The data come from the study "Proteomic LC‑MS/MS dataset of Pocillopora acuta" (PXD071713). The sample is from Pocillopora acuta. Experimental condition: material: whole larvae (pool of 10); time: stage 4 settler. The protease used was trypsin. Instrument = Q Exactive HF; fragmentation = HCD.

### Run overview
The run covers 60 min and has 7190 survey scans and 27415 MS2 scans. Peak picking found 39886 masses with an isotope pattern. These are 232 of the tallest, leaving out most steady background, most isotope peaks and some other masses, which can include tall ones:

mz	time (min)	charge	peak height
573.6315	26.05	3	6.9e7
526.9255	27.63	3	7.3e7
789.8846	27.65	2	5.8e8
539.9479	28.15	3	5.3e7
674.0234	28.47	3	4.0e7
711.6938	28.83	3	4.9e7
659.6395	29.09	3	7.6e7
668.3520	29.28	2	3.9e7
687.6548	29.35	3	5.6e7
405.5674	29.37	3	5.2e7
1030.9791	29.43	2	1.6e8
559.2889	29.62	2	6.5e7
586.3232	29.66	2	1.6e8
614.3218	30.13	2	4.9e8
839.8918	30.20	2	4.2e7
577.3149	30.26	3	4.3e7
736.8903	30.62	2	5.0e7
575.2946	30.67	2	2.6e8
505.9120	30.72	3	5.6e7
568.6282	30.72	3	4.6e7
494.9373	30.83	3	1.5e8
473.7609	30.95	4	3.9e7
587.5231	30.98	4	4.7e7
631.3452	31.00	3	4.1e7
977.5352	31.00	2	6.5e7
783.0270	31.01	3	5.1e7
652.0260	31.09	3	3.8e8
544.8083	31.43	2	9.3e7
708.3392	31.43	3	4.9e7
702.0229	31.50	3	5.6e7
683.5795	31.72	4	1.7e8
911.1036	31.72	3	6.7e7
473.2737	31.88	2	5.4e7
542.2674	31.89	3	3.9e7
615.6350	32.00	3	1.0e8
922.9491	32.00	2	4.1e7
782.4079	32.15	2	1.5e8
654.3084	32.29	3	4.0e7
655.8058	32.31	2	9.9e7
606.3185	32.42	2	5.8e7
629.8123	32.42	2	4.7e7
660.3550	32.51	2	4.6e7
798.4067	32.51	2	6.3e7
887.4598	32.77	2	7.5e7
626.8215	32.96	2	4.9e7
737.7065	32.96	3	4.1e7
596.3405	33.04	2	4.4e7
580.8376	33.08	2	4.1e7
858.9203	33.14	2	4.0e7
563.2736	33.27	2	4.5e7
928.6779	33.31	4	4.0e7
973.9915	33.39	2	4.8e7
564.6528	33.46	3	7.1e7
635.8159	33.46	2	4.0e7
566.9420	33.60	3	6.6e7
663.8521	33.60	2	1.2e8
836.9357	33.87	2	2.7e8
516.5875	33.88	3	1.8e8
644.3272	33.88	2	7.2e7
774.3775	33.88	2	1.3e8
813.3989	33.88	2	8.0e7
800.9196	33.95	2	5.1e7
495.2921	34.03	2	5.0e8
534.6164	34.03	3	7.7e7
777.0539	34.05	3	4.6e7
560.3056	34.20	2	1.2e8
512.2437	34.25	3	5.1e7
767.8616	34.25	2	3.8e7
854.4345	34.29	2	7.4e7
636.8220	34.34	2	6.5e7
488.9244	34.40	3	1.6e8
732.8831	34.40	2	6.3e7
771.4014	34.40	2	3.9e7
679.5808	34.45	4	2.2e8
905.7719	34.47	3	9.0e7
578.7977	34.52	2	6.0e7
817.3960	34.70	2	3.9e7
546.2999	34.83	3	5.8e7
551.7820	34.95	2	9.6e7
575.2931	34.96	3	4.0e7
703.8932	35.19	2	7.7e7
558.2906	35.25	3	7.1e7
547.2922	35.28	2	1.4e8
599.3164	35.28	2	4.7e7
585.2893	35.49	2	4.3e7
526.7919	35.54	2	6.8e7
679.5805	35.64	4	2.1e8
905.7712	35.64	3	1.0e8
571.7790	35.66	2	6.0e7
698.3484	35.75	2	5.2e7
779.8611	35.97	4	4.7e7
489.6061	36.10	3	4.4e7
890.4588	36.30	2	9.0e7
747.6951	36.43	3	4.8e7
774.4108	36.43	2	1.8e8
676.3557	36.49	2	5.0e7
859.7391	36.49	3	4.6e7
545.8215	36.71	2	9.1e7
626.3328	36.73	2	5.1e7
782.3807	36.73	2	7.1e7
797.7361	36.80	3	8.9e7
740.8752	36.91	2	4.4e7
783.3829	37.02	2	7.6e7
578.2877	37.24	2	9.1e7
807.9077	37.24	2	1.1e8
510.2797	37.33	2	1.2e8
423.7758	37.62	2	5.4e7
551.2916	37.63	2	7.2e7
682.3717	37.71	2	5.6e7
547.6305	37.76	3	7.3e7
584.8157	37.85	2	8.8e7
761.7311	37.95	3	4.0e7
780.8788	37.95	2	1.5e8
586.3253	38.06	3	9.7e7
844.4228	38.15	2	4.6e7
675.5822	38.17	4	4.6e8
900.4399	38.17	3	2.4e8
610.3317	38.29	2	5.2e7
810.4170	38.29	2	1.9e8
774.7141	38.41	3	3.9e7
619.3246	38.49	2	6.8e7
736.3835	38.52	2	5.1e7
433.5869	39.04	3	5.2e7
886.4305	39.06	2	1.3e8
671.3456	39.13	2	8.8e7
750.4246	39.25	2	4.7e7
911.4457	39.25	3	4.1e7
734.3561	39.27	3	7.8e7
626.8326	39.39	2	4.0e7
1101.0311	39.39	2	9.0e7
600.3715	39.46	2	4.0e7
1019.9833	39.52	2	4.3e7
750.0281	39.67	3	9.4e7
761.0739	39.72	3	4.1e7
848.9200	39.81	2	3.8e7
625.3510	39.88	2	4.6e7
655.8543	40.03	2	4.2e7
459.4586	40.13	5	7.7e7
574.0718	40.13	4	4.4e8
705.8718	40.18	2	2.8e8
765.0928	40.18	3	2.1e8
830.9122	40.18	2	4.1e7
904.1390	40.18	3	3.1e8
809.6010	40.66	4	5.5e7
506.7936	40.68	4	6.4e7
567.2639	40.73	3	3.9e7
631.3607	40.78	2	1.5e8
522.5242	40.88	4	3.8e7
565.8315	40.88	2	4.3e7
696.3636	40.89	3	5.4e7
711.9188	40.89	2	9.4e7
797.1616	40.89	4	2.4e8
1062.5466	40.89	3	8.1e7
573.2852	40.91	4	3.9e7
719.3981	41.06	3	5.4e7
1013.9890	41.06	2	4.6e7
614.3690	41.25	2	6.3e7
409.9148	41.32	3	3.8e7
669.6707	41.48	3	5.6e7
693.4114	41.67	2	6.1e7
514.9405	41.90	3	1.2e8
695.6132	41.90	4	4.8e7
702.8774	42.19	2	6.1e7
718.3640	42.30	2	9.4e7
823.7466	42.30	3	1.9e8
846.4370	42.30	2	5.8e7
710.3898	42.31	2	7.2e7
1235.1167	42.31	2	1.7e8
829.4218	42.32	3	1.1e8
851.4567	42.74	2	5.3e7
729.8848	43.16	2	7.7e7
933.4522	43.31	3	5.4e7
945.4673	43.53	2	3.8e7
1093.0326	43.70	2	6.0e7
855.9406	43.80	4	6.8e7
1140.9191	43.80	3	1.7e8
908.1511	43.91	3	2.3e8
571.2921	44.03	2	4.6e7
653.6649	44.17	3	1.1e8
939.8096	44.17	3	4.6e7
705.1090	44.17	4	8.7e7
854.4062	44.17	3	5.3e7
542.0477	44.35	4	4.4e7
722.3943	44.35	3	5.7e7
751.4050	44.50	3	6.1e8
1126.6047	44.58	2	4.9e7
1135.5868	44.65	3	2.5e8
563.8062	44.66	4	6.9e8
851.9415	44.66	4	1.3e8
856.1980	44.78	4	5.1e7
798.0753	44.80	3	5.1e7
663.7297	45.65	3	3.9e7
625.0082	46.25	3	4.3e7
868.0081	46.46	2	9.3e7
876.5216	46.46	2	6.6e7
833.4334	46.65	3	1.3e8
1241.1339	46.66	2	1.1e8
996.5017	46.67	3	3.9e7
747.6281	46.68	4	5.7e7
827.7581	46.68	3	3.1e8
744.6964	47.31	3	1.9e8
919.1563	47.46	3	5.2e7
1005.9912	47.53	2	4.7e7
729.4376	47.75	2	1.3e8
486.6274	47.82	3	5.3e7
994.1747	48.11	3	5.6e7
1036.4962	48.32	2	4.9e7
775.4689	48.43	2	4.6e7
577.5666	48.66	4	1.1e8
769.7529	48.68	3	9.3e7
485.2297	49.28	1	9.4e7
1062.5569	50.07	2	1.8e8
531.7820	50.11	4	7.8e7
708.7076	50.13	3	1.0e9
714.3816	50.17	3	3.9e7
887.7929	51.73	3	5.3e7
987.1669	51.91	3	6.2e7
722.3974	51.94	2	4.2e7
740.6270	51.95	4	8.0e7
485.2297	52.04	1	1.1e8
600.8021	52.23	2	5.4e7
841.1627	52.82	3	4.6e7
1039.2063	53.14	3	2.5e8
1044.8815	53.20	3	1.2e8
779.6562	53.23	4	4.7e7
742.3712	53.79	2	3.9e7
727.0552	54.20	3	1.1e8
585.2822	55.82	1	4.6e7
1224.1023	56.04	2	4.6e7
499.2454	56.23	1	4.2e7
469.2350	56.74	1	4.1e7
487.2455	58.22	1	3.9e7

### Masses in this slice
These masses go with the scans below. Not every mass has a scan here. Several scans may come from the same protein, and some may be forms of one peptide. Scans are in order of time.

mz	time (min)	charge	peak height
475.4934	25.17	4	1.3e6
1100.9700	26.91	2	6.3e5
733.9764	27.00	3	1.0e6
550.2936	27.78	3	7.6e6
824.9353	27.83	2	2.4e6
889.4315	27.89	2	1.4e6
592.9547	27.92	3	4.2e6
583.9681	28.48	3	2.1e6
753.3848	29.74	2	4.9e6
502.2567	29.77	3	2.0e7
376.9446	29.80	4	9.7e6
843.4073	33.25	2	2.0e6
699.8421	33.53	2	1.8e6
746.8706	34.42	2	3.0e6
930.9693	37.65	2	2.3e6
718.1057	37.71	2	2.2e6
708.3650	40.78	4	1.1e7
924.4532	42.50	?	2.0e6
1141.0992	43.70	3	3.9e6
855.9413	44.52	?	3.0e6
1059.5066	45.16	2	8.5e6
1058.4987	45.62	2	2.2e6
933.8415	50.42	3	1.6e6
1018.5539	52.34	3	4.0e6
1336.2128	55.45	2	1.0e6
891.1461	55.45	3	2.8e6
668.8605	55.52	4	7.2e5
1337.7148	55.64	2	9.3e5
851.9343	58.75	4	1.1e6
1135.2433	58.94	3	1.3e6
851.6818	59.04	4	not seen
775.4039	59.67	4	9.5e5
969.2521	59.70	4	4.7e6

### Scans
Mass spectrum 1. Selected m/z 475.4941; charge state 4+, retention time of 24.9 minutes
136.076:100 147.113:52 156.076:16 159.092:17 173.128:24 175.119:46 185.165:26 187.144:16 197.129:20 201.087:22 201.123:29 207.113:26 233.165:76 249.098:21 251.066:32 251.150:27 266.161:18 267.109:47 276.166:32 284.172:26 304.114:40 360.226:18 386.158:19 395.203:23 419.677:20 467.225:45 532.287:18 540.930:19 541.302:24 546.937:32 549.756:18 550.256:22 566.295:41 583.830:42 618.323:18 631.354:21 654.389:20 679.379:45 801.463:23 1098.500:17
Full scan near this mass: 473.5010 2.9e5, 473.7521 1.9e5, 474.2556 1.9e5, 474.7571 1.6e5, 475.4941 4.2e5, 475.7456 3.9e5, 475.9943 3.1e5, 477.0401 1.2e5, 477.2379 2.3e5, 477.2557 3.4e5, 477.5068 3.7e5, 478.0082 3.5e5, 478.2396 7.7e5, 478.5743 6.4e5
Putative peptide: FLHEHASFEFLKEHK (99%)
From: peptidylprolyl isomerase (pdam_00016246, A0A3M6UGR4, Pocillopora damicornis)
Annotation: 147.113 y1 +K | 284.172 y2 +H | 207.113 y3^2 +E | 541.302 y4 +K | 654.389 y5 +L | 801.463 y6 +F | 618.323 y10^2 | 546.937 y13^3 +HEH | 1098.500 b9 | 549.756 b9^2 | 266.161 y2-18 | 395.203 y3-18 | 233.165 a2 | 550.256 b9^2+i

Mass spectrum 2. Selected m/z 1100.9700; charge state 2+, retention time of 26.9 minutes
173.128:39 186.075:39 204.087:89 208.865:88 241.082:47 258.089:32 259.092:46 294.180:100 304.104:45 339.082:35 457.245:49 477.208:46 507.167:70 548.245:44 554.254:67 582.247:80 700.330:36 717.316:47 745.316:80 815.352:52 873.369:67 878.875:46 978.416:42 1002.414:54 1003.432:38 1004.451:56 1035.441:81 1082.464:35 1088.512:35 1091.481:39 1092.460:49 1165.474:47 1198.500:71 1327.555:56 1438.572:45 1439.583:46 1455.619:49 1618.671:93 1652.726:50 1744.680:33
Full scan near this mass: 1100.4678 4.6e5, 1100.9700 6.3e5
Putative peptide: TVDEHYQEYGYDNEYFK via the M+1 peak (99%)
From: MRH domain-containing protein (pdam_00011016, A0A3M6TX94, Pocillopora damicornis)
Annotation: 294.180 y2 +FK | 457.245 y3 +Y | 700.330 y5 +NE | 815.352 y6 +D | 978.416 y7 +Y | 1035.441 y8 +G | 1198.500 y9 +Y | 1327.555 y10 +E | 1455.619 y11 +Q | 1618.671 y12 +Y | 582.247 b5 | 745.316 b6 +Y | 873.369 b7 +Q | 1002.414 b8 +E | 1165.474 b9 +Y | 1438.572 y11-17 | 173.128 a2 | 554.254 a5 | 717.316 a6 | 1439.583 y11-17+i

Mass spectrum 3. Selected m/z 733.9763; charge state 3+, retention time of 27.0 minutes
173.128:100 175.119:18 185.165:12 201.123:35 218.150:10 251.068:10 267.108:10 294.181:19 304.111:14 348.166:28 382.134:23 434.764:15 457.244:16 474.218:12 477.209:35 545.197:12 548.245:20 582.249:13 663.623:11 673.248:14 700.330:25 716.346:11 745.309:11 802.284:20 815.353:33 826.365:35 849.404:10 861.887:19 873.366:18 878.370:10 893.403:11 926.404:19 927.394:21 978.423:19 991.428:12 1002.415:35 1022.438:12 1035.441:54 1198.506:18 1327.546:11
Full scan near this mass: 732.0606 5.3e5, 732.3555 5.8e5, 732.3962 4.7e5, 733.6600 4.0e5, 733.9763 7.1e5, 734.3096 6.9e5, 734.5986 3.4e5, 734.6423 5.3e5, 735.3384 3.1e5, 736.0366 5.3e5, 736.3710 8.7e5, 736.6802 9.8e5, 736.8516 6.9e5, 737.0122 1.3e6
Putative peptide: TVDEHYQEYGYDNEYFK (99%)
From: MRH domain-containing protein (pdam_00011016, A0A3M6TX94, Pocillopora damicornis)
Annotation: 294.181 y2 +FK | 457.244 y3 +Y | 700.330 y5 +NE | 815.353 y6 +D | 978.423 y7 +Y | 1035.441 y8 +G | 1198.506 y9 +Y | 1327.546 y10 +E | 878.370 y13^2 +HYQ | 201.123 b2 +TV | 582.249 b5 +DEH | 745.309 b6 +Y | 873.366 b7 +Q | 1002.415 b8 +E | 173.128 a2 | 267.108 internal-EH | 382.134 internal-DEH | 545.197 internal-DEHY

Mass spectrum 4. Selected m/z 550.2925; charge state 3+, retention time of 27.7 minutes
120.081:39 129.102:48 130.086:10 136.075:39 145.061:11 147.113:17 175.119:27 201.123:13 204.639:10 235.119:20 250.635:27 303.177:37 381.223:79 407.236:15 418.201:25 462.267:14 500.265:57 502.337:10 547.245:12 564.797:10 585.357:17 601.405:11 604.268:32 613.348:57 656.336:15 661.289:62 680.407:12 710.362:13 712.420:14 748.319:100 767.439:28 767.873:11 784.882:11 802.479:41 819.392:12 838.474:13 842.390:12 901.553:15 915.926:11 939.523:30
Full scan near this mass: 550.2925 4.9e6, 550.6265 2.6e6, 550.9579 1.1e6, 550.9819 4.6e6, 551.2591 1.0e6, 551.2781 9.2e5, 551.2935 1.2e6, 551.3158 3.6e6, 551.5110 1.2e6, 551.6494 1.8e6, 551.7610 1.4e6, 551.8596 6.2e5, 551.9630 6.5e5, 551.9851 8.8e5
Putative peptide: KLLFVGSGVSGGEDGAR (99%)
From: 6-phosphogluconate dehydrogenase, decarboxylating (PMEA_00016670, A0AAU9VSZ5, Pocillopora meandrina)
Annotation: 175.119 y1 +R | 303.177 y3 +GA | 418.201 y4 +D | 547.245 y5 +E | 604.268 y6 +G | 661.289 y7 +G | 748.319 y8 +S | 502.337 b4 | 601.405 b5 +V | 802.479 b8 +GSG | 901.553 b9 +V | 120.081 imm F
Apparently also in the isolation window: RVPM[+15.9949]IVTASSLVPHK, 3+, precursor 550.98. Ions: 147.113 y1 | 381.223 y3 | 500.265 b4 | 613.348 b5 | 680.407 y6 | 712.420 b6 | 767.439 y7 | 838.474 y8 | 939.523 y9

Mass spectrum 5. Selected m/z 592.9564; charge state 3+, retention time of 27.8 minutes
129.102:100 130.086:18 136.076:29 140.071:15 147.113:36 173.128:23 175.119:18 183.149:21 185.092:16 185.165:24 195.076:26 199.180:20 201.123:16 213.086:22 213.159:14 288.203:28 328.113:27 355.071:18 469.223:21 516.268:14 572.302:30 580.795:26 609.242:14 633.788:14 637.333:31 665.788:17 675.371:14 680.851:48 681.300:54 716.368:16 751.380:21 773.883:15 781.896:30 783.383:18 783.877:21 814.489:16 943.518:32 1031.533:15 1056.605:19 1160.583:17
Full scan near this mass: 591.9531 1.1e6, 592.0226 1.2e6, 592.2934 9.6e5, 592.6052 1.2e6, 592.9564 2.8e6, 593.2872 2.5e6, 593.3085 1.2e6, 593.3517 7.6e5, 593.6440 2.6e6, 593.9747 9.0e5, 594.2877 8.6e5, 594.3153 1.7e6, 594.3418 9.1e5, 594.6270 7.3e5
Putative peptide: ETDASLEDQLKEAAEK (99%)
From: peptidylprolyl isomerase (pdam_00016246, A0A3M6UGR4, Pocillopora damicornis)
Annotation: 147.113 y1 +K | 675.371 y6 | 1031.533 y9 +DQL | 516.268 y9^2 | 1160.583 y10 +E | 580.795 y10^2 | 637.333 y11^2 +L | 680.851 y12^2 +S | 716.368 y13^2 +A | 773.883 y14^2 +D | 129.102 y1-18 | 130.086 y1-17 | 213.086 b2-18 | 328.113 b3-18

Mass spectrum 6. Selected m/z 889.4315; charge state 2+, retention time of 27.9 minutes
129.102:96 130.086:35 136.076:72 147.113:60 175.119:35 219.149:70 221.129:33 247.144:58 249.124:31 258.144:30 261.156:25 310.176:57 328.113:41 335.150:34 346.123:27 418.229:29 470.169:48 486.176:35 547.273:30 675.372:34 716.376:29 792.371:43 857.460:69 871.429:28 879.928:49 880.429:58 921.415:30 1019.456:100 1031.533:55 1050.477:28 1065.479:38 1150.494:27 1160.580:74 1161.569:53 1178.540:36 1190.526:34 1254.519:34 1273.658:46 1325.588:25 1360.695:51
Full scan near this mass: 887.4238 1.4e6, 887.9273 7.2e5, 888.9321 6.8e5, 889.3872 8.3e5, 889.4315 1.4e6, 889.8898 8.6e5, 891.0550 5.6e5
Putative peptide: ETDASLEDQLKEAAEK via the M+1 peak (99%)
From: peptidylprolyl isomerase (pdam_00016246, A0A3M6UGR4, Pocillopora damicornis)
Annotation: 147.113 y1 +K | 418.229 y4 +AAE | 547.273 y5 +E | 675.372 y6 +K | 1031.533 y9 +DQL | 1160.580 y10 +E | 1273.658 y11 +L | 1360.695 y12 +S | 716.376 y13^2 +A | 346.123 b3 +ETD | 129.102 y1-18 | 130.086 y1-17 | 258.144 y2-18 | 328.113 b3-18 | 486.176 b5-18 | 879.928 p-18^2 | 880.429 p-17^2

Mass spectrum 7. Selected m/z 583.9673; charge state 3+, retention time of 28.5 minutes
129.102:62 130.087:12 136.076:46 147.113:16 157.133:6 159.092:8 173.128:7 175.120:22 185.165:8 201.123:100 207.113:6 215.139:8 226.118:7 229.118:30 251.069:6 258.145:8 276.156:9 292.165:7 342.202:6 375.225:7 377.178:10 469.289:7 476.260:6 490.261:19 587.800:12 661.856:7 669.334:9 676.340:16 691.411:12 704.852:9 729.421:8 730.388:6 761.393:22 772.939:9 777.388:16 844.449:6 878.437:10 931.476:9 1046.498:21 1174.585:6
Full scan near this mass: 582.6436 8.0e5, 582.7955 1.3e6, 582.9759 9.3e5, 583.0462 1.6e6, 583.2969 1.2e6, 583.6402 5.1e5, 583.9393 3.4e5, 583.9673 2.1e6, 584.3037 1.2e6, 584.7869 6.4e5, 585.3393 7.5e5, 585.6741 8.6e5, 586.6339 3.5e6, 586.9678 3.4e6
Putative peptide: DILAYKDSDGSPLVEK (99%)
From: 6-phosphogluconate dehydrogenase, decarboxylating (PMEA_00016670, A0AAU9VSZ5, Pocillopora meandrina)
Annotation: 147.113 y1 +K | 276.156 y2 +E | 375.225 y3 +V | 729.421 y7 | 844.449 y8 +D | 931.476 y9 +S | 1046.498 y10 +D | 1174.585 y11 +K | 587.800 y11^2 | 669.334 y12^2 +Y | 704.852 y13^2 +A | 761.393 y14^2 +L | 229.118 b2 +DI | 342.202 b3 +L | 129.102 y1-18 | 130.087 y1-17 | 258.145 y2-18 | 201.123 a2 | 292.165 internal-YK | 136.076 imm Y

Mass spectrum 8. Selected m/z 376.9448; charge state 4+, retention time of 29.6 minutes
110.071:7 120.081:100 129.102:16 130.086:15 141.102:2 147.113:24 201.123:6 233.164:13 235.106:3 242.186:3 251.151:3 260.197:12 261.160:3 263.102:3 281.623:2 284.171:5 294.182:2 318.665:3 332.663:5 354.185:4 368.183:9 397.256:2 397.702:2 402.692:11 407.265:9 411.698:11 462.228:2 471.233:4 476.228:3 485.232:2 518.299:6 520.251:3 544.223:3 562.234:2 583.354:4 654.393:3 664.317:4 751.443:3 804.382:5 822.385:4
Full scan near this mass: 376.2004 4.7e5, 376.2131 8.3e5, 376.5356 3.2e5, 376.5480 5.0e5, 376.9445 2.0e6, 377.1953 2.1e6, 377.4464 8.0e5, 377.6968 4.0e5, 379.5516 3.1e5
Compared with scan 1, the neutral mass is about 394.20 Da lighter. Shared peaks include that scan's y1. Shifted by that mass: that scan's y5 to 260.197 (y2 here), y6 to 407.265 (y3 here).
Putative peptide: FLHEHASFEFLK (99%)
From: peptidylprolyl isomerase (pdam_00016246, A0A3M6UGR4, Pocillopora damicornis)
Annotation: 147.113 y1 +K | 260.197 y2 +L | 407.265 y3 +F | 261.160 b2 +FL | 664.317 b5 +HEH | 332.663 b5^2 | 368.183 b6^2 +A | 822.385 b7 +S | 411.698 b7^2 | 485.232 b8^2 +F | 129.102 y1-18 | 130.086 y1-17 | 242.186 y2-18 | 518.299 y4-18 | 804.382 b7-18 | 402.692 b7-18^2 | 476.228 b8-18^2 | 233.164 a2 | 235.106 internal-SF | 251.151 internal-LH | 110.071 imm H | 120.081 imm F

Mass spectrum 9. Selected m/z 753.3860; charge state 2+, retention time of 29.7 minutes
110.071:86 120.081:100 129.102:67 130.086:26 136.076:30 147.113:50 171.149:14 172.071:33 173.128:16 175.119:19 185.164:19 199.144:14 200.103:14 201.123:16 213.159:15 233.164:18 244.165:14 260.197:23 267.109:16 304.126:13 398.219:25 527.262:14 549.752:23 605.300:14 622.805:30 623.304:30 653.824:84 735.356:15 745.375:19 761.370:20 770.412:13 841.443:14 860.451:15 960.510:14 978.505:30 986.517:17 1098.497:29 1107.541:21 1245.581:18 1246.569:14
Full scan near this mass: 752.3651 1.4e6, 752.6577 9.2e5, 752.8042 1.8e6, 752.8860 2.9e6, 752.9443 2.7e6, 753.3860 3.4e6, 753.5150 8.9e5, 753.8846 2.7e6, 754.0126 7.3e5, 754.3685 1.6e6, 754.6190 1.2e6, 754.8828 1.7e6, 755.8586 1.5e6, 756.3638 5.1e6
Putative peptide: FLHEHASFEFLK via the M+1 peak (99%)
From: peptidylprolyl isomerase (pdam_00016246, A0A3M6UGR4, Pocillopora damicornis)
Annotation: 147.113 y1 +K | 260.197 y2 +L | 770.412 y6 | 841.443 y7 +A | 978.505 y8 +H | 1107.541 y9 +E | 622.805 y10^2 +H | 398.219 b3 +FLH | 527.262 b4 +E | 735.356 b6 +HA | 1098.497 b9 +SFE | 549.752 b9^2 | 1245.581 b10 +F | 129.102 y1-18 | 130.086 y1-17 | 233.164 a2 | 267.109 internal-HE | 110.071 imm H | 120.081 imm F | 623.304 y10^2+i

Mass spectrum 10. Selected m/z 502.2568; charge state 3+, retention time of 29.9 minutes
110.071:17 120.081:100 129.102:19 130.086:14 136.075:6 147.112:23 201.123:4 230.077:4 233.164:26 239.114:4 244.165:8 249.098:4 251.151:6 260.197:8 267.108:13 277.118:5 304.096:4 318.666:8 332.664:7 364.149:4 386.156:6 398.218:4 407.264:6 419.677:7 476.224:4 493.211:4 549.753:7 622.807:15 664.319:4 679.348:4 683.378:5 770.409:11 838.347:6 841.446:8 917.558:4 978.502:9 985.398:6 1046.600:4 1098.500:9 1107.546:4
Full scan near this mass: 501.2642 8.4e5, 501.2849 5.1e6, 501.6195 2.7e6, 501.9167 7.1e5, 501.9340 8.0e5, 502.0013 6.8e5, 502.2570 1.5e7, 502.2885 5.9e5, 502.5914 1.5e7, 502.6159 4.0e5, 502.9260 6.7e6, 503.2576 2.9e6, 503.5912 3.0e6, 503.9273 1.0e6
The same neutral mass as scan 8, at another charge and at about the same time. Recurring here: scan 8's b5, b5^2, y1, y2 and y3.
Putative peptide: FLHEHASFEFLK (99%)
From: peptidylprolyl isomerase (pdam_00016246, A0A3M6UGR4, Pocillopora damicornis)
Annotation: 147.112 y1 +K | 260.197 y2 +L | 407.264 y3 +F | 683.378 y5 +FE | 770.409 y6 +S | 841.446 y7 +A | 978.502 y8 +H | 1107.546 y9 +E | 622.807 y10^2 +H | 679.348 y11^2 +L | 398.218 b3 +FLH | 664.319 b5 +EH | 332.664 b5^2 | 1098.500 b9 | 549.753 b9^2 | 129.102 y1-18 | 130.086 y1-17 | 476.224 b8-18^2 | 233.164 a2 | 239.114 internal-HE-28 | 249.098 internal-HE-18 | 251.151 internal-LH | 267.108 internal-HE | 277.118 internal-FE | 364.149 internal-SFE | 110.071 imm H | 120.081 imm F

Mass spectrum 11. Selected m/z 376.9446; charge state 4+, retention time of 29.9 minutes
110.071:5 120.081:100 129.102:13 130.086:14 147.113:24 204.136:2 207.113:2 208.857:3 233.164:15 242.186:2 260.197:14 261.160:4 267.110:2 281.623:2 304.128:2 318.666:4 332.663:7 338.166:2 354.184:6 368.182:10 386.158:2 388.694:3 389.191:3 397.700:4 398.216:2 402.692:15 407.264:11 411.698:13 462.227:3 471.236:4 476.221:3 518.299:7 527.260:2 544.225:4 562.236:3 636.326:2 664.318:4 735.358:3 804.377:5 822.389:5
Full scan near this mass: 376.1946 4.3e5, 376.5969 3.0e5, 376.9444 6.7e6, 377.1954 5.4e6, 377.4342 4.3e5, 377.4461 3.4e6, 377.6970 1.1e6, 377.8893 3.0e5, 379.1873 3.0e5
Same neutral mass as scan 10, at another charge and at about the same time. The peaks in common include scan 10's b3, b5, b5^2, y1, y2 and y3.
Putative peptide: FLHEHASFEFLK (99%)
From: peptidylprolyl isomerase (pdam_00016246, A0A3M6UGR4, Pocillopora damicornis)
Annotation: 147.113 y1 +K | 260.197 y2 +L | 407.264 y3 +F | 204.136 y3^2 | 261.160 b2 +FL | 398.216 b3 +H | 527.260 b4 +E | 664.318 b5 +H | 332.663 b5^2 | 735.358 b6 +A | 368.182 b6^2 | 822.389 b7 +S | 411.698 b7^2 | 129.102 y1-18 | 130.086 y1-17 | 242.186 y2-18 | 518.299 y4-18 | 804.377 b7-18 | 402.692 b7-18^2 | 233.164 a2 | 636.326 a5 | 267.110 internal-HE | 110.071 imm H | 120.081 imm F

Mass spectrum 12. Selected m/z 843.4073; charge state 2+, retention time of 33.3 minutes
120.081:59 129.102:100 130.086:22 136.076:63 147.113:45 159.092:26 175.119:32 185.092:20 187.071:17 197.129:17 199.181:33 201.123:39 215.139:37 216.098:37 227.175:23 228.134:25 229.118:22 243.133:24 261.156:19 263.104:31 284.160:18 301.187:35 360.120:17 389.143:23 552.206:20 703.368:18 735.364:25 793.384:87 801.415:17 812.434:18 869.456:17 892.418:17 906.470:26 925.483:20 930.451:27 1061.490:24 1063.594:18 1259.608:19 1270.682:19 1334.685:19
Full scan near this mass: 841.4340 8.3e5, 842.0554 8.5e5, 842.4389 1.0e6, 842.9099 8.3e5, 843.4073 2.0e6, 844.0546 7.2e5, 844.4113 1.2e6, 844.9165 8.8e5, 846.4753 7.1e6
Putative peptide: FSDWDKLPTGFESR via the M+1 peak (60%)
From: MRH domain-containing protein (pdam_00011016, A0A3M6TX94, Pocillopora damicornis), if the peptide is right
Annotation: 175.119 y1 +R | 793.384 y7 | 906.470 y8 +L | 892.418 b7 | 389.143 internal-SDW | 120.081 imm F | 159.092 imm W

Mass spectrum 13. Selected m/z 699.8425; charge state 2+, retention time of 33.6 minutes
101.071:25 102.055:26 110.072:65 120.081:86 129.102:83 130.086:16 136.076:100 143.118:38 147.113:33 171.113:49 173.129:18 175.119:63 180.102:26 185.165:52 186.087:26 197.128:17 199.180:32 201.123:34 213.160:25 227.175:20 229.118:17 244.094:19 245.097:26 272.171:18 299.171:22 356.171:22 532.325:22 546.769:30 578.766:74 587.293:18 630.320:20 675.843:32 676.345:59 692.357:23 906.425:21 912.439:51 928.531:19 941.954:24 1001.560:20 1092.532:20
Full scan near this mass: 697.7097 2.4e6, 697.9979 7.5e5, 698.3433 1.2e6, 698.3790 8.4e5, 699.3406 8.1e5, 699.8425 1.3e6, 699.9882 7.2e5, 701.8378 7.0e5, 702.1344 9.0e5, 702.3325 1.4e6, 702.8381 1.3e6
Putative peptide: GIAPM[+15.9949]GYC[+57.0215]PLFR via the M+1 peak (98%)
From: NADP-dependent oxidoreductase domain-containing protein (pdam_00002423, A0A3M6USI7, Pocillopora damicornis)
Annotation: 175.119 y1 +R | 532.325 y4 +PLF | 692.357 y5 +C[+57.0215] | 912.439 y7 +GY | 578.766 y9^2 +PM[+15.9949] | 171.113 b2 +GI | 1092.532 y9-64 | 546.769 y9-64^2 | 143.118 a2 | 120.081 imm F | 136.076 imm Y

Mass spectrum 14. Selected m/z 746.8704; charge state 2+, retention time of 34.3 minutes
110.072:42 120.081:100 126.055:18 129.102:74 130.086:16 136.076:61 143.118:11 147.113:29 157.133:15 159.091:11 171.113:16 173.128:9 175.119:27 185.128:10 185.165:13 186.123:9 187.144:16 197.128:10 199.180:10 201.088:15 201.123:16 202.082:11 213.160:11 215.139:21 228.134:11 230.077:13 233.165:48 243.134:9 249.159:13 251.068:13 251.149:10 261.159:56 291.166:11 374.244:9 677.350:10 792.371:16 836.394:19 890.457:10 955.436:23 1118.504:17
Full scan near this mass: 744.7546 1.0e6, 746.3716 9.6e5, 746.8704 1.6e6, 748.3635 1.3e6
Putative peptide: LFLYYDGETVSGK via the M+1 peak (90%)
Annotation: 147.113 y1 +K | 291.166 y3 +SG | 677.350 y7 | 792.371 y8 +D | 955.436 y9 +Y | 1118.504 y10 +Y | 261.159 b2 +LF | 374.244 b3 +L | 129.102 y1-18 | 130.086 y1-17 | 186.123 y2-18 | 233.165 a2 | 173.128 internal-TV-28 | 201.123 internal-TV | 120.081 imm F | 136.076 imm Y

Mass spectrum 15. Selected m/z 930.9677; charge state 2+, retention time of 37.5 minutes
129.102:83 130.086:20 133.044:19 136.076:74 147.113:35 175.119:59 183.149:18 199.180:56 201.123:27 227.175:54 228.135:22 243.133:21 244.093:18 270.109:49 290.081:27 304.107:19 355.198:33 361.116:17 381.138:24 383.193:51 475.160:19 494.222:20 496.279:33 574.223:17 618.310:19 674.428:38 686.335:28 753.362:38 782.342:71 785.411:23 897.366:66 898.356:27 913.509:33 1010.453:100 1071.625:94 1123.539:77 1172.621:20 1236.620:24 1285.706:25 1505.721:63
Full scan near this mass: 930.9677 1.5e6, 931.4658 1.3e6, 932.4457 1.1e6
Putative peptide: LLEPGDIIIDGGNSEYR (99%)
From: 6-phosphogluconate dehydrogenase, decarboxylating (PMEA_00016670, A0AAU9VSZ5, Pocillopora meandrina)
Annotation: 175.119 y1 +R | 782.342 y7 | 897.366 y8 +D | 1010.453 y9 +I | 1123.539 y10 +I | 1236.620 y11 +I | 1505.721 y14 +PGD | 753.362 y14^2 | 227.175 b2 +LL | 199.180 a2 | 243.133 internal-LE | 270.109 internal-PGD | 383.193 internal-PGDI | 496.279 internal-PGDII | 136.076 imm Y

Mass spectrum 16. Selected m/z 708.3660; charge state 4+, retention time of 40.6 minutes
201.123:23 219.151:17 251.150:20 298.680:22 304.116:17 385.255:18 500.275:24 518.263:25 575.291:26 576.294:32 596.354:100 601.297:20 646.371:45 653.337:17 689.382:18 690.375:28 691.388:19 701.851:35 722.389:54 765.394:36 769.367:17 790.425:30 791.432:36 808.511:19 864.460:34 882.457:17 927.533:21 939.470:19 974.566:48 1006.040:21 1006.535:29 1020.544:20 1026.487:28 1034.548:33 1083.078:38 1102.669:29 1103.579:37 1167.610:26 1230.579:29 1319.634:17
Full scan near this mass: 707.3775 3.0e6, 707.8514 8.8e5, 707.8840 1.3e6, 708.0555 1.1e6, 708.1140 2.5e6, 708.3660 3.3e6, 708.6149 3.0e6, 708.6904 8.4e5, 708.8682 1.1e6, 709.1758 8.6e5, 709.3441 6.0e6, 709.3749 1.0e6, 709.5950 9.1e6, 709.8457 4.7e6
Putative peptide: YGPSLM[+15.9949]PGGSDAAWAHIKPIFQSIAAK via the M+1 peak (55%)
From: 6-phosphogluconate dehydrogenase, decarboxylating (PMEA_00016670, A0AAU9VSZ5, Pocillopora meandrina), if the peptide is right
Annotation: 974.566 y9 | 1102.669 y10 +K | 1006.040 y19^2 | 1034.548 y20^2 +G | 1083.078 y21^2 +P | 722.389 y21^3 | 518.263 b5 | 201.123 y2-17 | 601.297 b6-64 | 1006.535 y19^2+i

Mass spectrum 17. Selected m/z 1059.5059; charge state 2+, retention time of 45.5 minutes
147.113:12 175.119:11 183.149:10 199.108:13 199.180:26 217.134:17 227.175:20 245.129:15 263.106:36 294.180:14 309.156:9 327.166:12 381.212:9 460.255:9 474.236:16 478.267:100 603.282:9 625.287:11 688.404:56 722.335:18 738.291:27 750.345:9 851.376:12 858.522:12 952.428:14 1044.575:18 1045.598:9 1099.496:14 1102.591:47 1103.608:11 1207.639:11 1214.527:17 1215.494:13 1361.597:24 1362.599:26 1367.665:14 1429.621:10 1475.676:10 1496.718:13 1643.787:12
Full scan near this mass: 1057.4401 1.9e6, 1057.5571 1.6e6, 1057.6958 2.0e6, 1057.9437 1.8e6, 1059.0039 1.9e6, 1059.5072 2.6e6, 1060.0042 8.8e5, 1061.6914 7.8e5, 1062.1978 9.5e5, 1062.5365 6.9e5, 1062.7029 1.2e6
Putative peptide: ILENGDIFDFTISEEDMK via the M+2 peak (70%); ILEN[+0.9840]GDIFDFTISEEDMK via the M+1 peak (20%)
A deamidated peptide is hard to tell from a heavier isotope of the unmodified one.
From: NADP-dependent oxidoreductase domain-containing protein (pdam_00002423, A0A3M6USI7, Pocillopora damicornis)
Annotation for the leading candidate: 147.113 y1 +K | 738.291 y6 | 851.376 y7 +I | 952.428 y8 +T | 1099.496 y9 +F | 1214.527 y10 +D | 1361.597 y11 +F | 227.175 b2 +IL | 625.287 b6-17 | 199.180 a2 | 1362.599 y11+i

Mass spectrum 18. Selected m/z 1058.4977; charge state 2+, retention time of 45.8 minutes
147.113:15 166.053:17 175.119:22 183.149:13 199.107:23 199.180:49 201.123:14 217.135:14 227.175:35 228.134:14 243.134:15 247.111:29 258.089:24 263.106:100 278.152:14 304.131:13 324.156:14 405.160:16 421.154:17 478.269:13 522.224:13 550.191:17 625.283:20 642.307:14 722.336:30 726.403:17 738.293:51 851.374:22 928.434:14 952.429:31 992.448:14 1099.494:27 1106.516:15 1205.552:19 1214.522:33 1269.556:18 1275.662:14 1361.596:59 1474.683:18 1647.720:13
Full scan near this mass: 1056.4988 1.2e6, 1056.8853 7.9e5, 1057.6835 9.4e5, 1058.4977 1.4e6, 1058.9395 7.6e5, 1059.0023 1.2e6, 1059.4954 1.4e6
Putative peptide: ILENGDIFDFTISEEDMK (99%)
From: NADP-dependent oxidoreductase domain-containing protein (pdam_00002423, A0A3M6USI7, Pocillopora damicornis)
Annotation: 147.113 y1 +K | 278.152 y2 +M | 522.224 y4 +ED | 738.293 y6 +SE | 851.374 y7 +I | 952.429 y8 +T | 1099.494 y9 +F | 1214.522 y10 +D | 1361.596 y11 +F | 1474.683 y12 +I | 227.175 b2 +IL | 642.307 b6 | 625.283 b6-17 | 199.180 a2 | 201.123 internal-IS | 243.134 internal-LE

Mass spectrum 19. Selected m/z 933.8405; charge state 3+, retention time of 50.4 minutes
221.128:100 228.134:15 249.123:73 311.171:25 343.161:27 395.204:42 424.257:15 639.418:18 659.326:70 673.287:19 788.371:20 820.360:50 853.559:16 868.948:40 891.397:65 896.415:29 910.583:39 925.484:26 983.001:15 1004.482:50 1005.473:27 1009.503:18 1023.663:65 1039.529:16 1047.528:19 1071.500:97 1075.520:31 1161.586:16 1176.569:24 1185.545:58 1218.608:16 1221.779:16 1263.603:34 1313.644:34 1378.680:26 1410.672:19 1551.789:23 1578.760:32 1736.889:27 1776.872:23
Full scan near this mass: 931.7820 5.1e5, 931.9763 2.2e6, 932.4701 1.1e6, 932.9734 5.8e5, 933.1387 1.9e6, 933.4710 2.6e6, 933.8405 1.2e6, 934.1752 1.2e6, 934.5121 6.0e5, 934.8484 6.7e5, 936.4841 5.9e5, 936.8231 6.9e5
Putative peptide: KVVAAAVTLGIPTPAFSTALAFYDGYR (99%)
From: 6-phosphogluconate dehydrogenase, decarboxylating (PMEA_00016670, A0AAU9VSZ5, Pocillopora meandrina)
Annotation: 395.204 y3 +GYR | 673.287 y5 +YD | 820.360 y6 +F | 891.397 y7 +A | 1004.482 y8 +L | 1075.520 y9 +A | 1176.569 y10 +T | 1263.603 y11 +S | 1410.672 y12 +F | 1578.760 y14 +PA | 1776.872 y16 +PT | 639.418 b7 | 853.559 b9 +TL | 910.583 b10 +G | 1023.663 b11 +I
Apparently also in the isolation window: TFLNDLEDLPVNIKNPWEPNSWR, 3+, precursor 933.13. Ions: 249.123 b2 | 659.326 y5 | 788.371 y6 | 1071.500 y8 | 1185.545 y9 | 1313.644 y10 | 1736.889 y14

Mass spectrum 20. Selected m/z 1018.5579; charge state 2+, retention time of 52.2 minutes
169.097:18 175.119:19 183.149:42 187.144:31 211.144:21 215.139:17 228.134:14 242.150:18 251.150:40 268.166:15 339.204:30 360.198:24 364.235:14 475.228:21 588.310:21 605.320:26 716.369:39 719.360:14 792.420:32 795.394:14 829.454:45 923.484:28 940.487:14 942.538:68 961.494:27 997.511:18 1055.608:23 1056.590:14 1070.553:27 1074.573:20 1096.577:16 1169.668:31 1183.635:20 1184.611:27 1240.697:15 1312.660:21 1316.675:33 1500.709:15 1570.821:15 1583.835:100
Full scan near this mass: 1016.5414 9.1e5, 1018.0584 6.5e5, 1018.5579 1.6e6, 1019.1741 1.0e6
Putative peptide: AGLPIPAVNQIELNPFWR via the M+1 peak (99%)
From: NADP-dependent oxidoreductase domain-containing protein (pdam_00002423, A0A3M6USI7, Pocillopora damicornis)
Annotation: 175.119 y1 +R | 605.320 y4 +PFW | 719.360 y5 +N | 961.494 y7 +EL | 1074.573 y8 +I | 1316.675 y10 +NQ | 1583.835 y13 +PAV | 792.420 y13^2 | 242.150 b3 +AGL | 339.204 b4 +P | 1184.611 y9-18 | 268.166 internal-GLP

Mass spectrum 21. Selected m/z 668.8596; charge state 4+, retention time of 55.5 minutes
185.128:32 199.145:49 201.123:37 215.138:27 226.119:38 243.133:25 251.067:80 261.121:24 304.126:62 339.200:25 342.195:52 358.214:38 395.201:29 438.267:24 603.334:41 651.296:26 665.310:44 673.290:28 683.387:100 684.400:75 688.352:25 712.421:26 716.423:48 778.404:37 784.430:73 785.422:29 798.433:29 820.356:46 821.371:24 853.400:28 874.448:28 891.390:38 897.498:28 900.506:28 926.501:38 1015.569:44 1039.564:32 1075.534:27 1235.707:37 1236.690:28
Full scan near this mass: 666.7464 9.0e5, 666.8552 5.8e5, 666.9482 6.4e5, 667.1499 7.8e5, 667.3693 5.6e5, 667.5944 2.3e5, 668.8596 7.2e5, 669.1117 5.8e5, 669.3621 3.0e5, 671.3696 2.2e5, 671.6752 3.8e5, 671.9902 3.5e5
Putative peptide: VVAAAVTLGIPTPAFSTALAFYDGYR via the M+1 peak (60%)
From: 6-phosphogluconate dehydrogenase, decarboxylating (PMEA_00016670, A0AAU9VSZ5, Pocillopora meandrina), if the peptide is right
Annotation: 395.201 y3 +GYR | 673.290 y5 +YD | 820.356 y6 +F | 891.390 y7 +A | 1075.534 y9 +AL | 199.145 b2 +VV

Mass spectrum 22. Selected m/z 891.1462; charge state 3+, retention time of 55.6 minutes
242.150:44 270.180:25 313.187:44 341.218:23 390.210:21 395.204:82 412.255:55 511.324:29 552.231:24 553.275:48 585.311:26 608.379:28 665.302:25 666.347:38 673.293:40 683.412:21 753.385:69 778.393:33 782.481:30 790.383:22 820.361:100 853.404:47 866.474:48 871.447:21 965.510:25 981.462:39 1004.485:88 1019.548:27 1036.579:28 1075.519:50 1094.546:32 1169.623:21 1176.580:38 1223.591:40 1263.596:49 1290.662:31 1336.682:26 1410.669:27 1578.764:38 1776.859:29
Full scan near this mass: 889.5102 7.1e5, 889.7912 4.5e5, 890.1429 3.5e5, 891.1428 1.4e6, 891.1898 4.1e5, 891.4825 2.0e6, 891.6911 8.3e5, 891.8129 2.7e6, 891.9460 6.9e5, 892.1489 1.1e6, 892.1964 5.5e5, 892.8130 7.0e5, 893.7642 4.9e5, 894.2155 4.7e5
Against scan 19, the neutral mass is about 128.08 Da lighter. Recurring here: that scan's y5, y6, y8, y9, y11, y12, y14 and y16. Shifted by that mass: scan 19's b7 to 511.324 (b6 here).
Putative peptide: VVAAAVTLGIPTPAFSTALAFYDGYR (99%)
From: 6-phosphogluconate dehydrogenase, decarboxylating (PMEA_00016670, A0AAU9VSZ5, Pocillopora meandrina)
Annotation: 395.204 y3 +GYR | 673.293 y5 +YD | 820.361 y6 +F | 1004.485 y8 +LA | 1075.519 y9 +A | 1263.596 y11 +ST | 1410.669 y12 +F | 1578.764 y14 +PA | 1776.859 y16 +PT | 270.180 b3 +VVA | 341.218 b4 +A | 412.255 b5 +A | 511.324 b6 +V | 782.481 b9 +TLG | 242.150 internal-VAA | 313.187 internal-VAAA

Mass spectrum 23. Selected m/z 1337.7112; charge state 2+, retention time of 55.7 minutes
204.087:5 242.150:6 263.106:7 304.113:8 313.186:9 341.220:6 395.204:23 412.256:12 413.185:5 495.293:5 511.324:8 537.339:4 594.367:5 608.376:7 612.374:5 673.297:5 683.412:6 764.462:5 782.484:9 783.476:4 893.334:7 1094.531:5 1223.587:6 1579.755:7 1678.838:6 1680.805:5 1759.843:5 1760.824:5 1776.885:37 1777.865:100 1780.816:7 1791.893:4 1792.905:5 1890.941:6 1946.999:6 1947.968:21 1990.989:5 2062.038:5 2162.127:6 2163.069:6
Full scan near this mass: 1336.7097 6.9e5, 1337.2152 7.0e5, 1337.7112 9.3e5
Putative peptide: VVAAAVTLGIPTPAFSTALAFYDGYR via the M+3 peak (90%)
From: 6-phosphogluconate dehydrogenase, decarboxylating (PMEA_00016670, A0AAU9VSZ5, Pocillopora meandrina)
Annotation: 395.204 y3 +GYR | 673.297 y5 +YD | 1776.885 y16 | 1946.999 y18 +GI | 341.220 b4 | 412.256 b5 +A | 511.324 b6 +V | 612.374 b7 +T | 782.484 b9 +LG | 1759.843 y16-17 | 594.367 b7-18 | 764.462 b9-18 | 242.150 internal-VAA | 313.186 internal-VAAA

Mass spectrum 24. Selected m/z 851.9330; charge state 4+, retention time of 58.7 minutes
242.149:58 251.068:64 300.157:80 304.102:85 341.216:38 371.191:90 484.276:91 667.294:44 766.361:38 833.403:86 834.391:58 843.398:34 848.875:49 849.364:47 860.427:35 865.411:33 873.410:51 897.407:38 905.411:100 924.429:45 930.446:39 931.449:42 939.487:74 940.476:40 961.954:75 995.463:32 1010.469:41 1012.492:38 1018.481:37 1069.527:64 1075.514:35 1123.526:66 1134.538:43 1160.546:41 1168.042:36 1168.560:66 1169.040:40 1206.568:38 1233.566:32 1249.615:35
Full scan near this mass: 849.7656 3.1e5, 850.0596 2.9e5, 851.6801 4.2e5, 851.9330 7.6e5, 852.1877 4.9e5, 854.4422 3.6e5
Putative peptide: ADIALIGLAVMGQNLILNM[+15.9949]NDHGFVVC[+57.0215]AFNR via the M+2 peak (98%)
From: 6-phosphogluconate dehydrogenase, decarboxylating (PMEA_00016670, A0AAU9VSZ5, Pocillopora meandrina)
Annotation: 667.294 y5 | 766.361 y6 +V | 1012.492 y8 +FV | 1069.527 y9 +G | 1206.568 y10 +H | 848.875 y14^2 | 905.411 y15^2 +L | 961.954 y16^2 +I | 1018.481 y17^2 +L | 1075.514 y18^2 +N | 1168.042 y20^2 +GQ | 1233.566 y21^2 +M | 300.157 b3 +ADI | 371.191 b4 +A | 484.276 b5 +L | 995.463 y8-17 | 873.410 y15-64^2 | 242.149 internal-GLA | 341.216 internal-NLI

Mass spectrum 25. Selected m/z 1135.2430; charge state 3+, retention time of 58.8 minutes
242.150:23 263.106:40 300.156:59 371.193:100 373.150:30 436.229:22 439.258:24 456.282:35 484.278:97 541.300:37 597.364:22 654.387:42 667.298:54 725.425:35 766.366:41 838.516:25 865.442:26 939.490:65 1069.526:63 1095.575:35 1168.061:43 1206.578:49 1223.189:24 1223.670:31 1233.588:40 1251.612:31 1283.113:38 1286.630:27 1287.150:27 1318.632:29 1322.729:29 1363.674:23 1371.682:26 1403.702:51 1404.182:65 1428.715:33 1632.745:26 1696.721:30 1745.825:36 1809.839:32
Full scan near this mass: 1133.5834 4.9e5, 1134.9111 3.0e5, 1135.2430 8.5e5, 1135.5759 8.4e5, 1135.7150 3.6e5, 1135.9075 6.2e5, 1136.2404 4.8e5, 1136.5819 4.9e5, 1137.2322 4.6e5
Putative peptide: ADIALIGLAVMGQNLILNM[+15.9949]NDHGFVVC[+57.0215]AFNR via the M+1 peak (99%)
From: 6-phosphogluconate dehydrogenase, decarboxylating (PMEA_00016670, A0AAU9VSZ5, Pocillopora meandrina)
Annotation: 436.229 y3 +FNR | 667.298 y5 +C[+57.0215]A | 766.366 y6 +V | 865.442 y7 +V | 1069.526 y9 +GF | 1206.578 y10 +H | 1696.721 y14 | 1809.839 y15 +L | 1168.061 y20^2 | 1233.588 y21^2 +M | 1283.113 y22^2 +V | 1318.632 y23^2 +A | 1403.702 y25^2 +GL | 300.156 b3 +ADI | 371.193 b4 +A | 484.278 b5 +L | 597.364 b6 +I | 654.387 b7 +G | 838.516 b9 +LA | 1632.745 y14-64 | 1745.825 y15-64 | 1286.630 y23-64^2 | 1371.682 y25-64^2 | 456.282 a5 | 242.150 internal-GLA

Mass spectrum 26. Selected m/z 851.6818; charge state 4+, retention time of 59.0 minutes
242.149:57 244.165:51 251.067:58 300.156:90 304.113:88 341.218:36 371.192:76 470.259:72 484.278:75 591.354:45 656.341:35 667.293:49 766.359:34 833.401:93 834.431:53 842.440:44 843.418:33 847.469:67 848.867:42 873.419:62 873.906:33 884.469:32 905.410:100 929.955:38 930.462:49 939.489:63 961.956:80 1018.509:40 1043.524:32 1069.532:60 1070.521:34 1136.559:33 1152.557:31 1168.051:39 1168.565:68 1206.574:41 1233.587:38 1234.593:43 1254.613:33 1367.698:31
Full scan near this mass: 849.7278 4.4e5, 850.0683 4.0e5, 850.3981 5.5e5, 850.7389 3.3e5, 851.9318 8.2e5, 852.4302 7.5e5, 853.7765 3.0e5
Putative peptide: ADIALIGLAVMGQNLILNM[+15.9949]NDHGFVVC[+57.0215]AFNR via the M+1 peak (85%)
From: 6-phosphogluconate dehydrogenase, decarboxylating (PMEA_00016670, A0AAU9VSZ5, Pocillopora meandrina)
Annotation: 667.293 y5 | 766.359 y6 +V | 1069.532 y9 +GFV | 1206.574 y10 +H | 848.867 y14^2 | 905.410 y15^2 +L | 961.956 y16^2 +I | 1018.509 y17^2 +L | 1168.051 y20^2 +GQN | 1233.587 y21^2 +M | 300.156 b3 +ADI | 371.192 b4 +A | 484.278 b5 +L | 929.955 y16-64^2 | 242.149 internal-GLA | 341.218 internal-NLI | 930.462 y16-64^2+i

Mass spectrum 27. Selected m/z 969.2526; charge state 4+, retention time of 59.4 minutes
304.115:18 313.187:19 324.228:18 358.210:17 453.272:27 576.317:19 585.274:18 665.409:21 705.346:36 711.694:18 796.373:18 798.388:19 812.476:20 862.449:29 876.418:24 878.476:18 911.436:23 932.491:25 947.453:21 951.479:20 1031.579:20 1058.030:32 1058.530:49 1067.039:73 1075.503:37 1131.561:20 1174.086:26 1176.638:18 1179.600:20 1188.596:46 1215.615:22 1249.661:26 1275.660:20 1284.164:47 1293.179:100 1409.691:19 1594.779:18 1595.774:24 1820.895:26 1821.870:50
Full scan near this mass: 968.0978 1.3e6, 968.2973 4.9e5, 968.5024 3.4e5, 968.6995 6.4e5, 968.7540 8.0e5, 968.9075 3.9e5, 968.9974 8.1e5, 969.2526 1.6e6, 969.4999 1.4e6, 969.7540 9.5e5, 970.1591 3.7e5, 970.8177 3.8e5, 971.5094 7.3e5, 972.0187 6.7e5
Putative peptide: AGSAVDDFIAQLVPLLEPGDIIIDGGNSEYRDSIRR via the M+2 peak (90%)
From: 6-phosphogluconate dehydrogenase, decarboxylating (PMEA_00016670, A0AAU9VSZ5, Pocillopora meandrina)
Annotation: 1409.691 y12 | 705.346 y12^2 | 932.491 y16^2 | 1067.039 y19^2 +PGD | 711.694 y19^3 | 1131.561 y20^2 +E | 1293.179 y23^2 +PLL | 862.449 y23^3 | 876.418 b9 | 947.453 b10 +A | 1075.503 b11 +Q | 1188.596 b12 +L | 1058.030 y19-18^2 | 1058.530 y19-17^2 | 1179.600 y21-17^2 | 1284.164 y23-18^2 | 313.187 internal-IAQ | 324.228 internal-PLL | 453.272 internal-PLLE

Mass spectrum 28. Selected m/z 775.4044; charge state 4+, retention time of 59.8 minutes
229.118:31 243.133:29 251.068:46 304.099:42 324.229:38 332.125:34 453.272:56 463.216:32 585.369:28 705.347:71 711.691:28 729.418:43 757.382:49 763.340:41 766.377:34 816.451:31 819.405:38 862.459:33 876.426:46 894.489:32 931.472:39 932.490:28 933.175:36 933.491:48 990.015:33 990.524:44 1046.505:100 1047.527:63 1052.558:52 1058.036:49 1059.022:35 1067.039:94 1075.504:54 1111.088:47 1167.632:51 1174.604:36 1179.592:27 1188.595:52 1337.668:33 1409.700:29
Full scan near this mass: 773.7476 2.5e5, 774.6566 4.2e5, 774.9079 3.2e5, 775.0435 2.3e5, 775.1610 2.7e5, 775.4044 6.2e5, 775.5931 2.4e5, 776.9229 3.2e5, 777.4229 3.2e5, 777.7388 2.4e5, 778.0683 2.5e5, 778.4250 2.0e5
Putative peptide: GELDSFLIEITKDILAYKDSDGSPLVEK via the M+3 peak (90%)
From: 6-phosphogluconate dehydrogenase, decarboxylating (PMEA_00016670, A0AAU9VSZ5, Pocillopora meandrina)
Annotation: 585.369 y5 | 729.418 y7 +GS | 931.472 y9 +SD | 1046.505 y10 +D | 1174.604 y11 +K | 1337.668 y12 +Y | 990.015 y18^2 | 1111.088 y20^2 +EI | 1167.632 y21^2 +I | 816.451 y22^3 +L | 894.489 y24^3 +SF | 990.524 y18^2+i

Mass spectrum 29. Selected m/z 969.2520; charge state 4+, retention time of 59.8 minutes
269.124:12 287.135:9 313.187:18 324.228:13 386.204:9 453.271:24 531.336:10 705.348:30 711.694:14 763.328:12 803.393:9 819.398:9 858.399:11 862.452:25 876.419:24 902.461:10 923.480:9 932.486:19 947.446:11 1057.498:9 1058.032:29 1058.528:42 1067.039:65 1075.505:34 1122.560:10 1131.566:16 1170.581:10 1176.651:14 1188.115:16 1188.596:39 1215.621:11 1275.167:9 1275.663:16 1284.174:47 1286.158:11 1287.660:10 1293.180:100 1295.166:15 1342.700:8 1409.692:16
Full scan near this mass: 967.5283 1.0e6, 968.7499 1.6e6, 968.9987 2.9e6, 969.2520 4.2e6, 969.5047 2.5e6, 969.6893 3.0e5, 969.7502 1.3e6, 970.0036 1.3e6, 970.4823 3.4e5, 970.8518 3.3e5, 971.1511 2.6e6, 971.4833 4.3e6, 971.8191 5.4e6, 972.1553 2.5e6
Putative peptide: AGSAVDDFIAQLVPLLEPGDIIIDGGNSEYRDSIRR via the M+2 peak (90%)
From: 6-phosphogluconate dehydrogenase, decarboxylating (PMEA_00016670, A0AAU9VSZ5, Pocillopora meandrina)
Annotation: 531.336 y4 | 1409.692 y12 | 705.348 y12^2 | 819.398 y14^2 +ID | 932.486 y16^2 +II | 1067.039 y19^2 +PGD | 711.694 y19^3 | 1131.566 y20^2 +E | 1188.115 y21^2 +L | 1293.180 y23^2 +PL | 862.452 y23^3 | 1342.700 y24^2 +V | 287.135 b4 | 386.204 b5 +V | 763.328 b8 +DDF | 876.419 b9 +I | 947.446 b10 +A | 1075.505 b11 +Q | 1188.596 b12 +L | 1287.660 b13 +V | 923.480 y16-18^2 | 1058.032 y19-18^2 | 1058.528 y19-17^2 | 1122.560 y20-18^2 | 1284.174 y23-18^2 | 269.124 b4-18 | 858.399 b9-18 | 1057.498 b11-18 | 1170.581 b12-18 | 313.187 internal-IAQ | 324.228 internal-PLL | 453.271 internal-PLLE

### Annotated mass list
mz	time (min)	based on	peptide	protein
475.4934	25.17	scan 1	FLHEHASFEFLKEHK	peptidylprolyl isomerase (A0A3M6UGR4)
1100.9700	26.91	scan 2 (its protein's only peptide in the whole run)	TVDEHYQEYGYDNEYFK via the M+1 peak	MRH domain-containing protein (A0A3M6TX94) (rests on one peptide)
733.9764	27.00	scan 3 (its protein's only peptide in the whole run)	TVDEHYQEYGYDNEYFK	MRH domain-containing protein (A0A3M6TX94) (rests on one peptide)
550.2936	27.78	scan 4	KLLFVGSGVSGGEDGAR	6-phosphogluconate dehydrogenase, decarboxylating (A0AAU9VSZ5)
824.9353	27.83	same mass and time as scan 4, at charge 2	KLLFVGSGVSGGEDGAR	6-phosphogluconate dehydrogenase, decarboxylating (A0AAU9VSZ5)
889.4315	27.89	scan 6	ETDASLEDQLKEAAEK via the M+1 peak	peptidylprolyl isomerase (A0A3M6UGR4)
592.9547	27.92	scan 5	ETDASLEDQLKEAAEK	peptidylprolyl isomerase (A0A3M6UGR4)
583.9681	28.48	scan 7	DILAYKDSDGSPLVEK	6-phosphogluconate dehydrogenase, decarboxylating (A0AAU9VSZ5)
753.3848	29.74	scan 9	FLHEHASFEFLK via the M+1 peak	peptidylprolyl isomerase (A0A3M6UGR4)
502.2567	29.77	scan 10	FLHEHASFEFLK	peptidylprolyl isomerase (A0A3M6UGR4)
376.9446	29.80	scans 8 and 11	FLHEHASFEFLK	peptidylprolyl isomerase (A0A3M6UGR4)
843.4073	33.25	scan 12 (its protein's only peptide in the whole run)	FSDWDKLPTGFESR via the M+1 peak (uncertain)	MRH domain-containing protein (A0A3M6TX94), if the peptide is right (rests on one peptide)
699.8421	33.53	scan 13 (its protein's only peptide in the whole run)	GIAPM[+15.9949]GYC[+57.0215]PLFR via the M+1 peak	NADP-dependent oxidoreductase domain-containing protein (A0A3M6USI7) (rests on one peptide)
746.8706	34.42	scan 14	LFLYYDGETVSGK via the M+1 peak	-
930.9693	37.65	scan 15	LLEPGDIIIDGGNSEYR	6-phosphogluconate dehydrogenase, decarboxylating (A0AAU9VSZ5)
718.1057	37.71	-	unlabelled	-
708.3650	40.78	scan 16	YGPSLM[+15.9949]PGGSDAAWAHIKPIFQSIAAK via the M+1 peak (uncertain)	6-phosphogluconate dehydrogenase, decarboxylating (A0AAU9VSZ5), if the peptide is right
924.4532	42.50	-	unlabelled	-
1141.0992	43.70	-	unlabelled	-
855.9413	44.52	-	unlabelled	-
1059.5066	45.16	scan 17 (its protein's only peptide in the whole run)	ILENGDIFDFTISEEDMK via the M+2 peak (uncertain)	NADP-dependent oxidoreductase domain-containing protein (A0A3M6USI7) (rests on one peptide)
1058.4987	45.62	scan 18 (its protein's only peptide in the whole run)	ILENGDIFDFTISEEDMK	NADP-dependent oxidoreductase domain-containing protein (A0A3M6USI7) (rests on one peptide)
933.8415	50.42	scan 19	KVVAAAVTLGIPTPAFSTALAFYDGYR	6-phosphogluconate dehydrogenase, decarboxylating (A0AAU9VSZ5)
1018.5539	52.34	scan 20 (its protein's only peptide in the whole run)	AGLPIPAVNQIELNPFWR via the M+1 peak	NADP-dependent oxidoreductase domain-containing protein (A0A3M6USI7) (rests on one peptide)
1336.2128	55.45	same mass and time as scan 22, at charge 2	VVAAAVTLGIPTPAFSTALAFYDGYR	6-phosphogluconate dehydrogenase, decarboxylating (A0AAU9VSZ5)
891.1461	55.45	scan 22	VVAAAVTLGIPTPAFSTALAFYDGYR	6-phosphogluconate dehydrogenase, decarboxylating (A0AAU9VSZ5)
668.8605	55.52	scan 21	VVAAAVTLGIPTPAFSTALAFYDGYR via the M+1 peak (uncertain)	6-phosphogluconate dehydrogenase, decarboxylating (A0AAU9VSZ5), if the peptide is right
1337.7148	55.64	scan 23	VVAAAVTLGIPTPAFSTALAFYDGYR via the M+3 peak	6-phosphogluconate dehydrogenase, decarboxylating (A0AAU9VSZ5)
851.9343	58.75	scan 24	ADIALIGLAVMGQNLILNM[+15.9949]NDHGFVVC[+57.0215]AFNR via the M+2 peak	6-phosphogluconate dehydrogenase, decarboxylating (A0AAU9VSZ5)
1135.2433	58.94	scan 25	ADIALIGLAVMGQNLILNM[+15.9949]NDHGFVVC[+57.0215]AFNR via the M+1 peak	6-phosphogluconate dehydrogenase, decarboxylating (A0AAU9VSZ5)
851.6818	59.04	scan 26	ADIALIGLAVMGQNLILNM[+15.9949]NDHGFVVC[+57.0215]AFNR via the M+1 peak	6-phosphogluconate dehydrogenase, decarboxylating (A0AAU9VSZ5)
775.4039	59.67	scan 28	GELDSFLIEITKDILAYKDSDGSPLVEK via the M+3 peak	6-phosphogluconate dehydrogenase, decarboxylating (A0AAU9VSZ5)
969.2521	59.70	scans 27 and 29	AGSAVDDFIAQLVPLLEPGDIIIDGGNSEYRDSIRR via the M+2 peak	6-phosphogluconate dehydrogenase, decarboxylating (A0AAU9VSZ5)

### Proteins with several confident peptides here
- Scans 1, 5, 6, 8, 9, 10 and 11: 3 peptides of peptidylprolyl isomerase (pdam_00016246, A0A3M6UGR4, Pocillopora damicornis). These scans cover residues 40-54 and 87-102 of its 744 residues.
- Scans 4, 7, 15, 19, 22, 23, 24, 25, 26, 27, 28 and 29: 8 peptides of 6-phosphogluconate dehydrogenase, decarboxylating (PMEA_00016670, A0AAU9VSZ5, Pocillopora meandrina). These scans cover residues 22-52, 95-130, 138-154, 243-270 and 425-451 of its 590 residues. Scans 16 and 21 may belong here too.
- Scans 13, 17, 18 and 20: 3 peptides of NADP-dependent oxidoreductase domain-containing protein (pdam_00002423, A0A3M6USI7, Pocillopora damicornis). These scans cover residues 186-203, 215-226 and 271-288 of its 294 residues.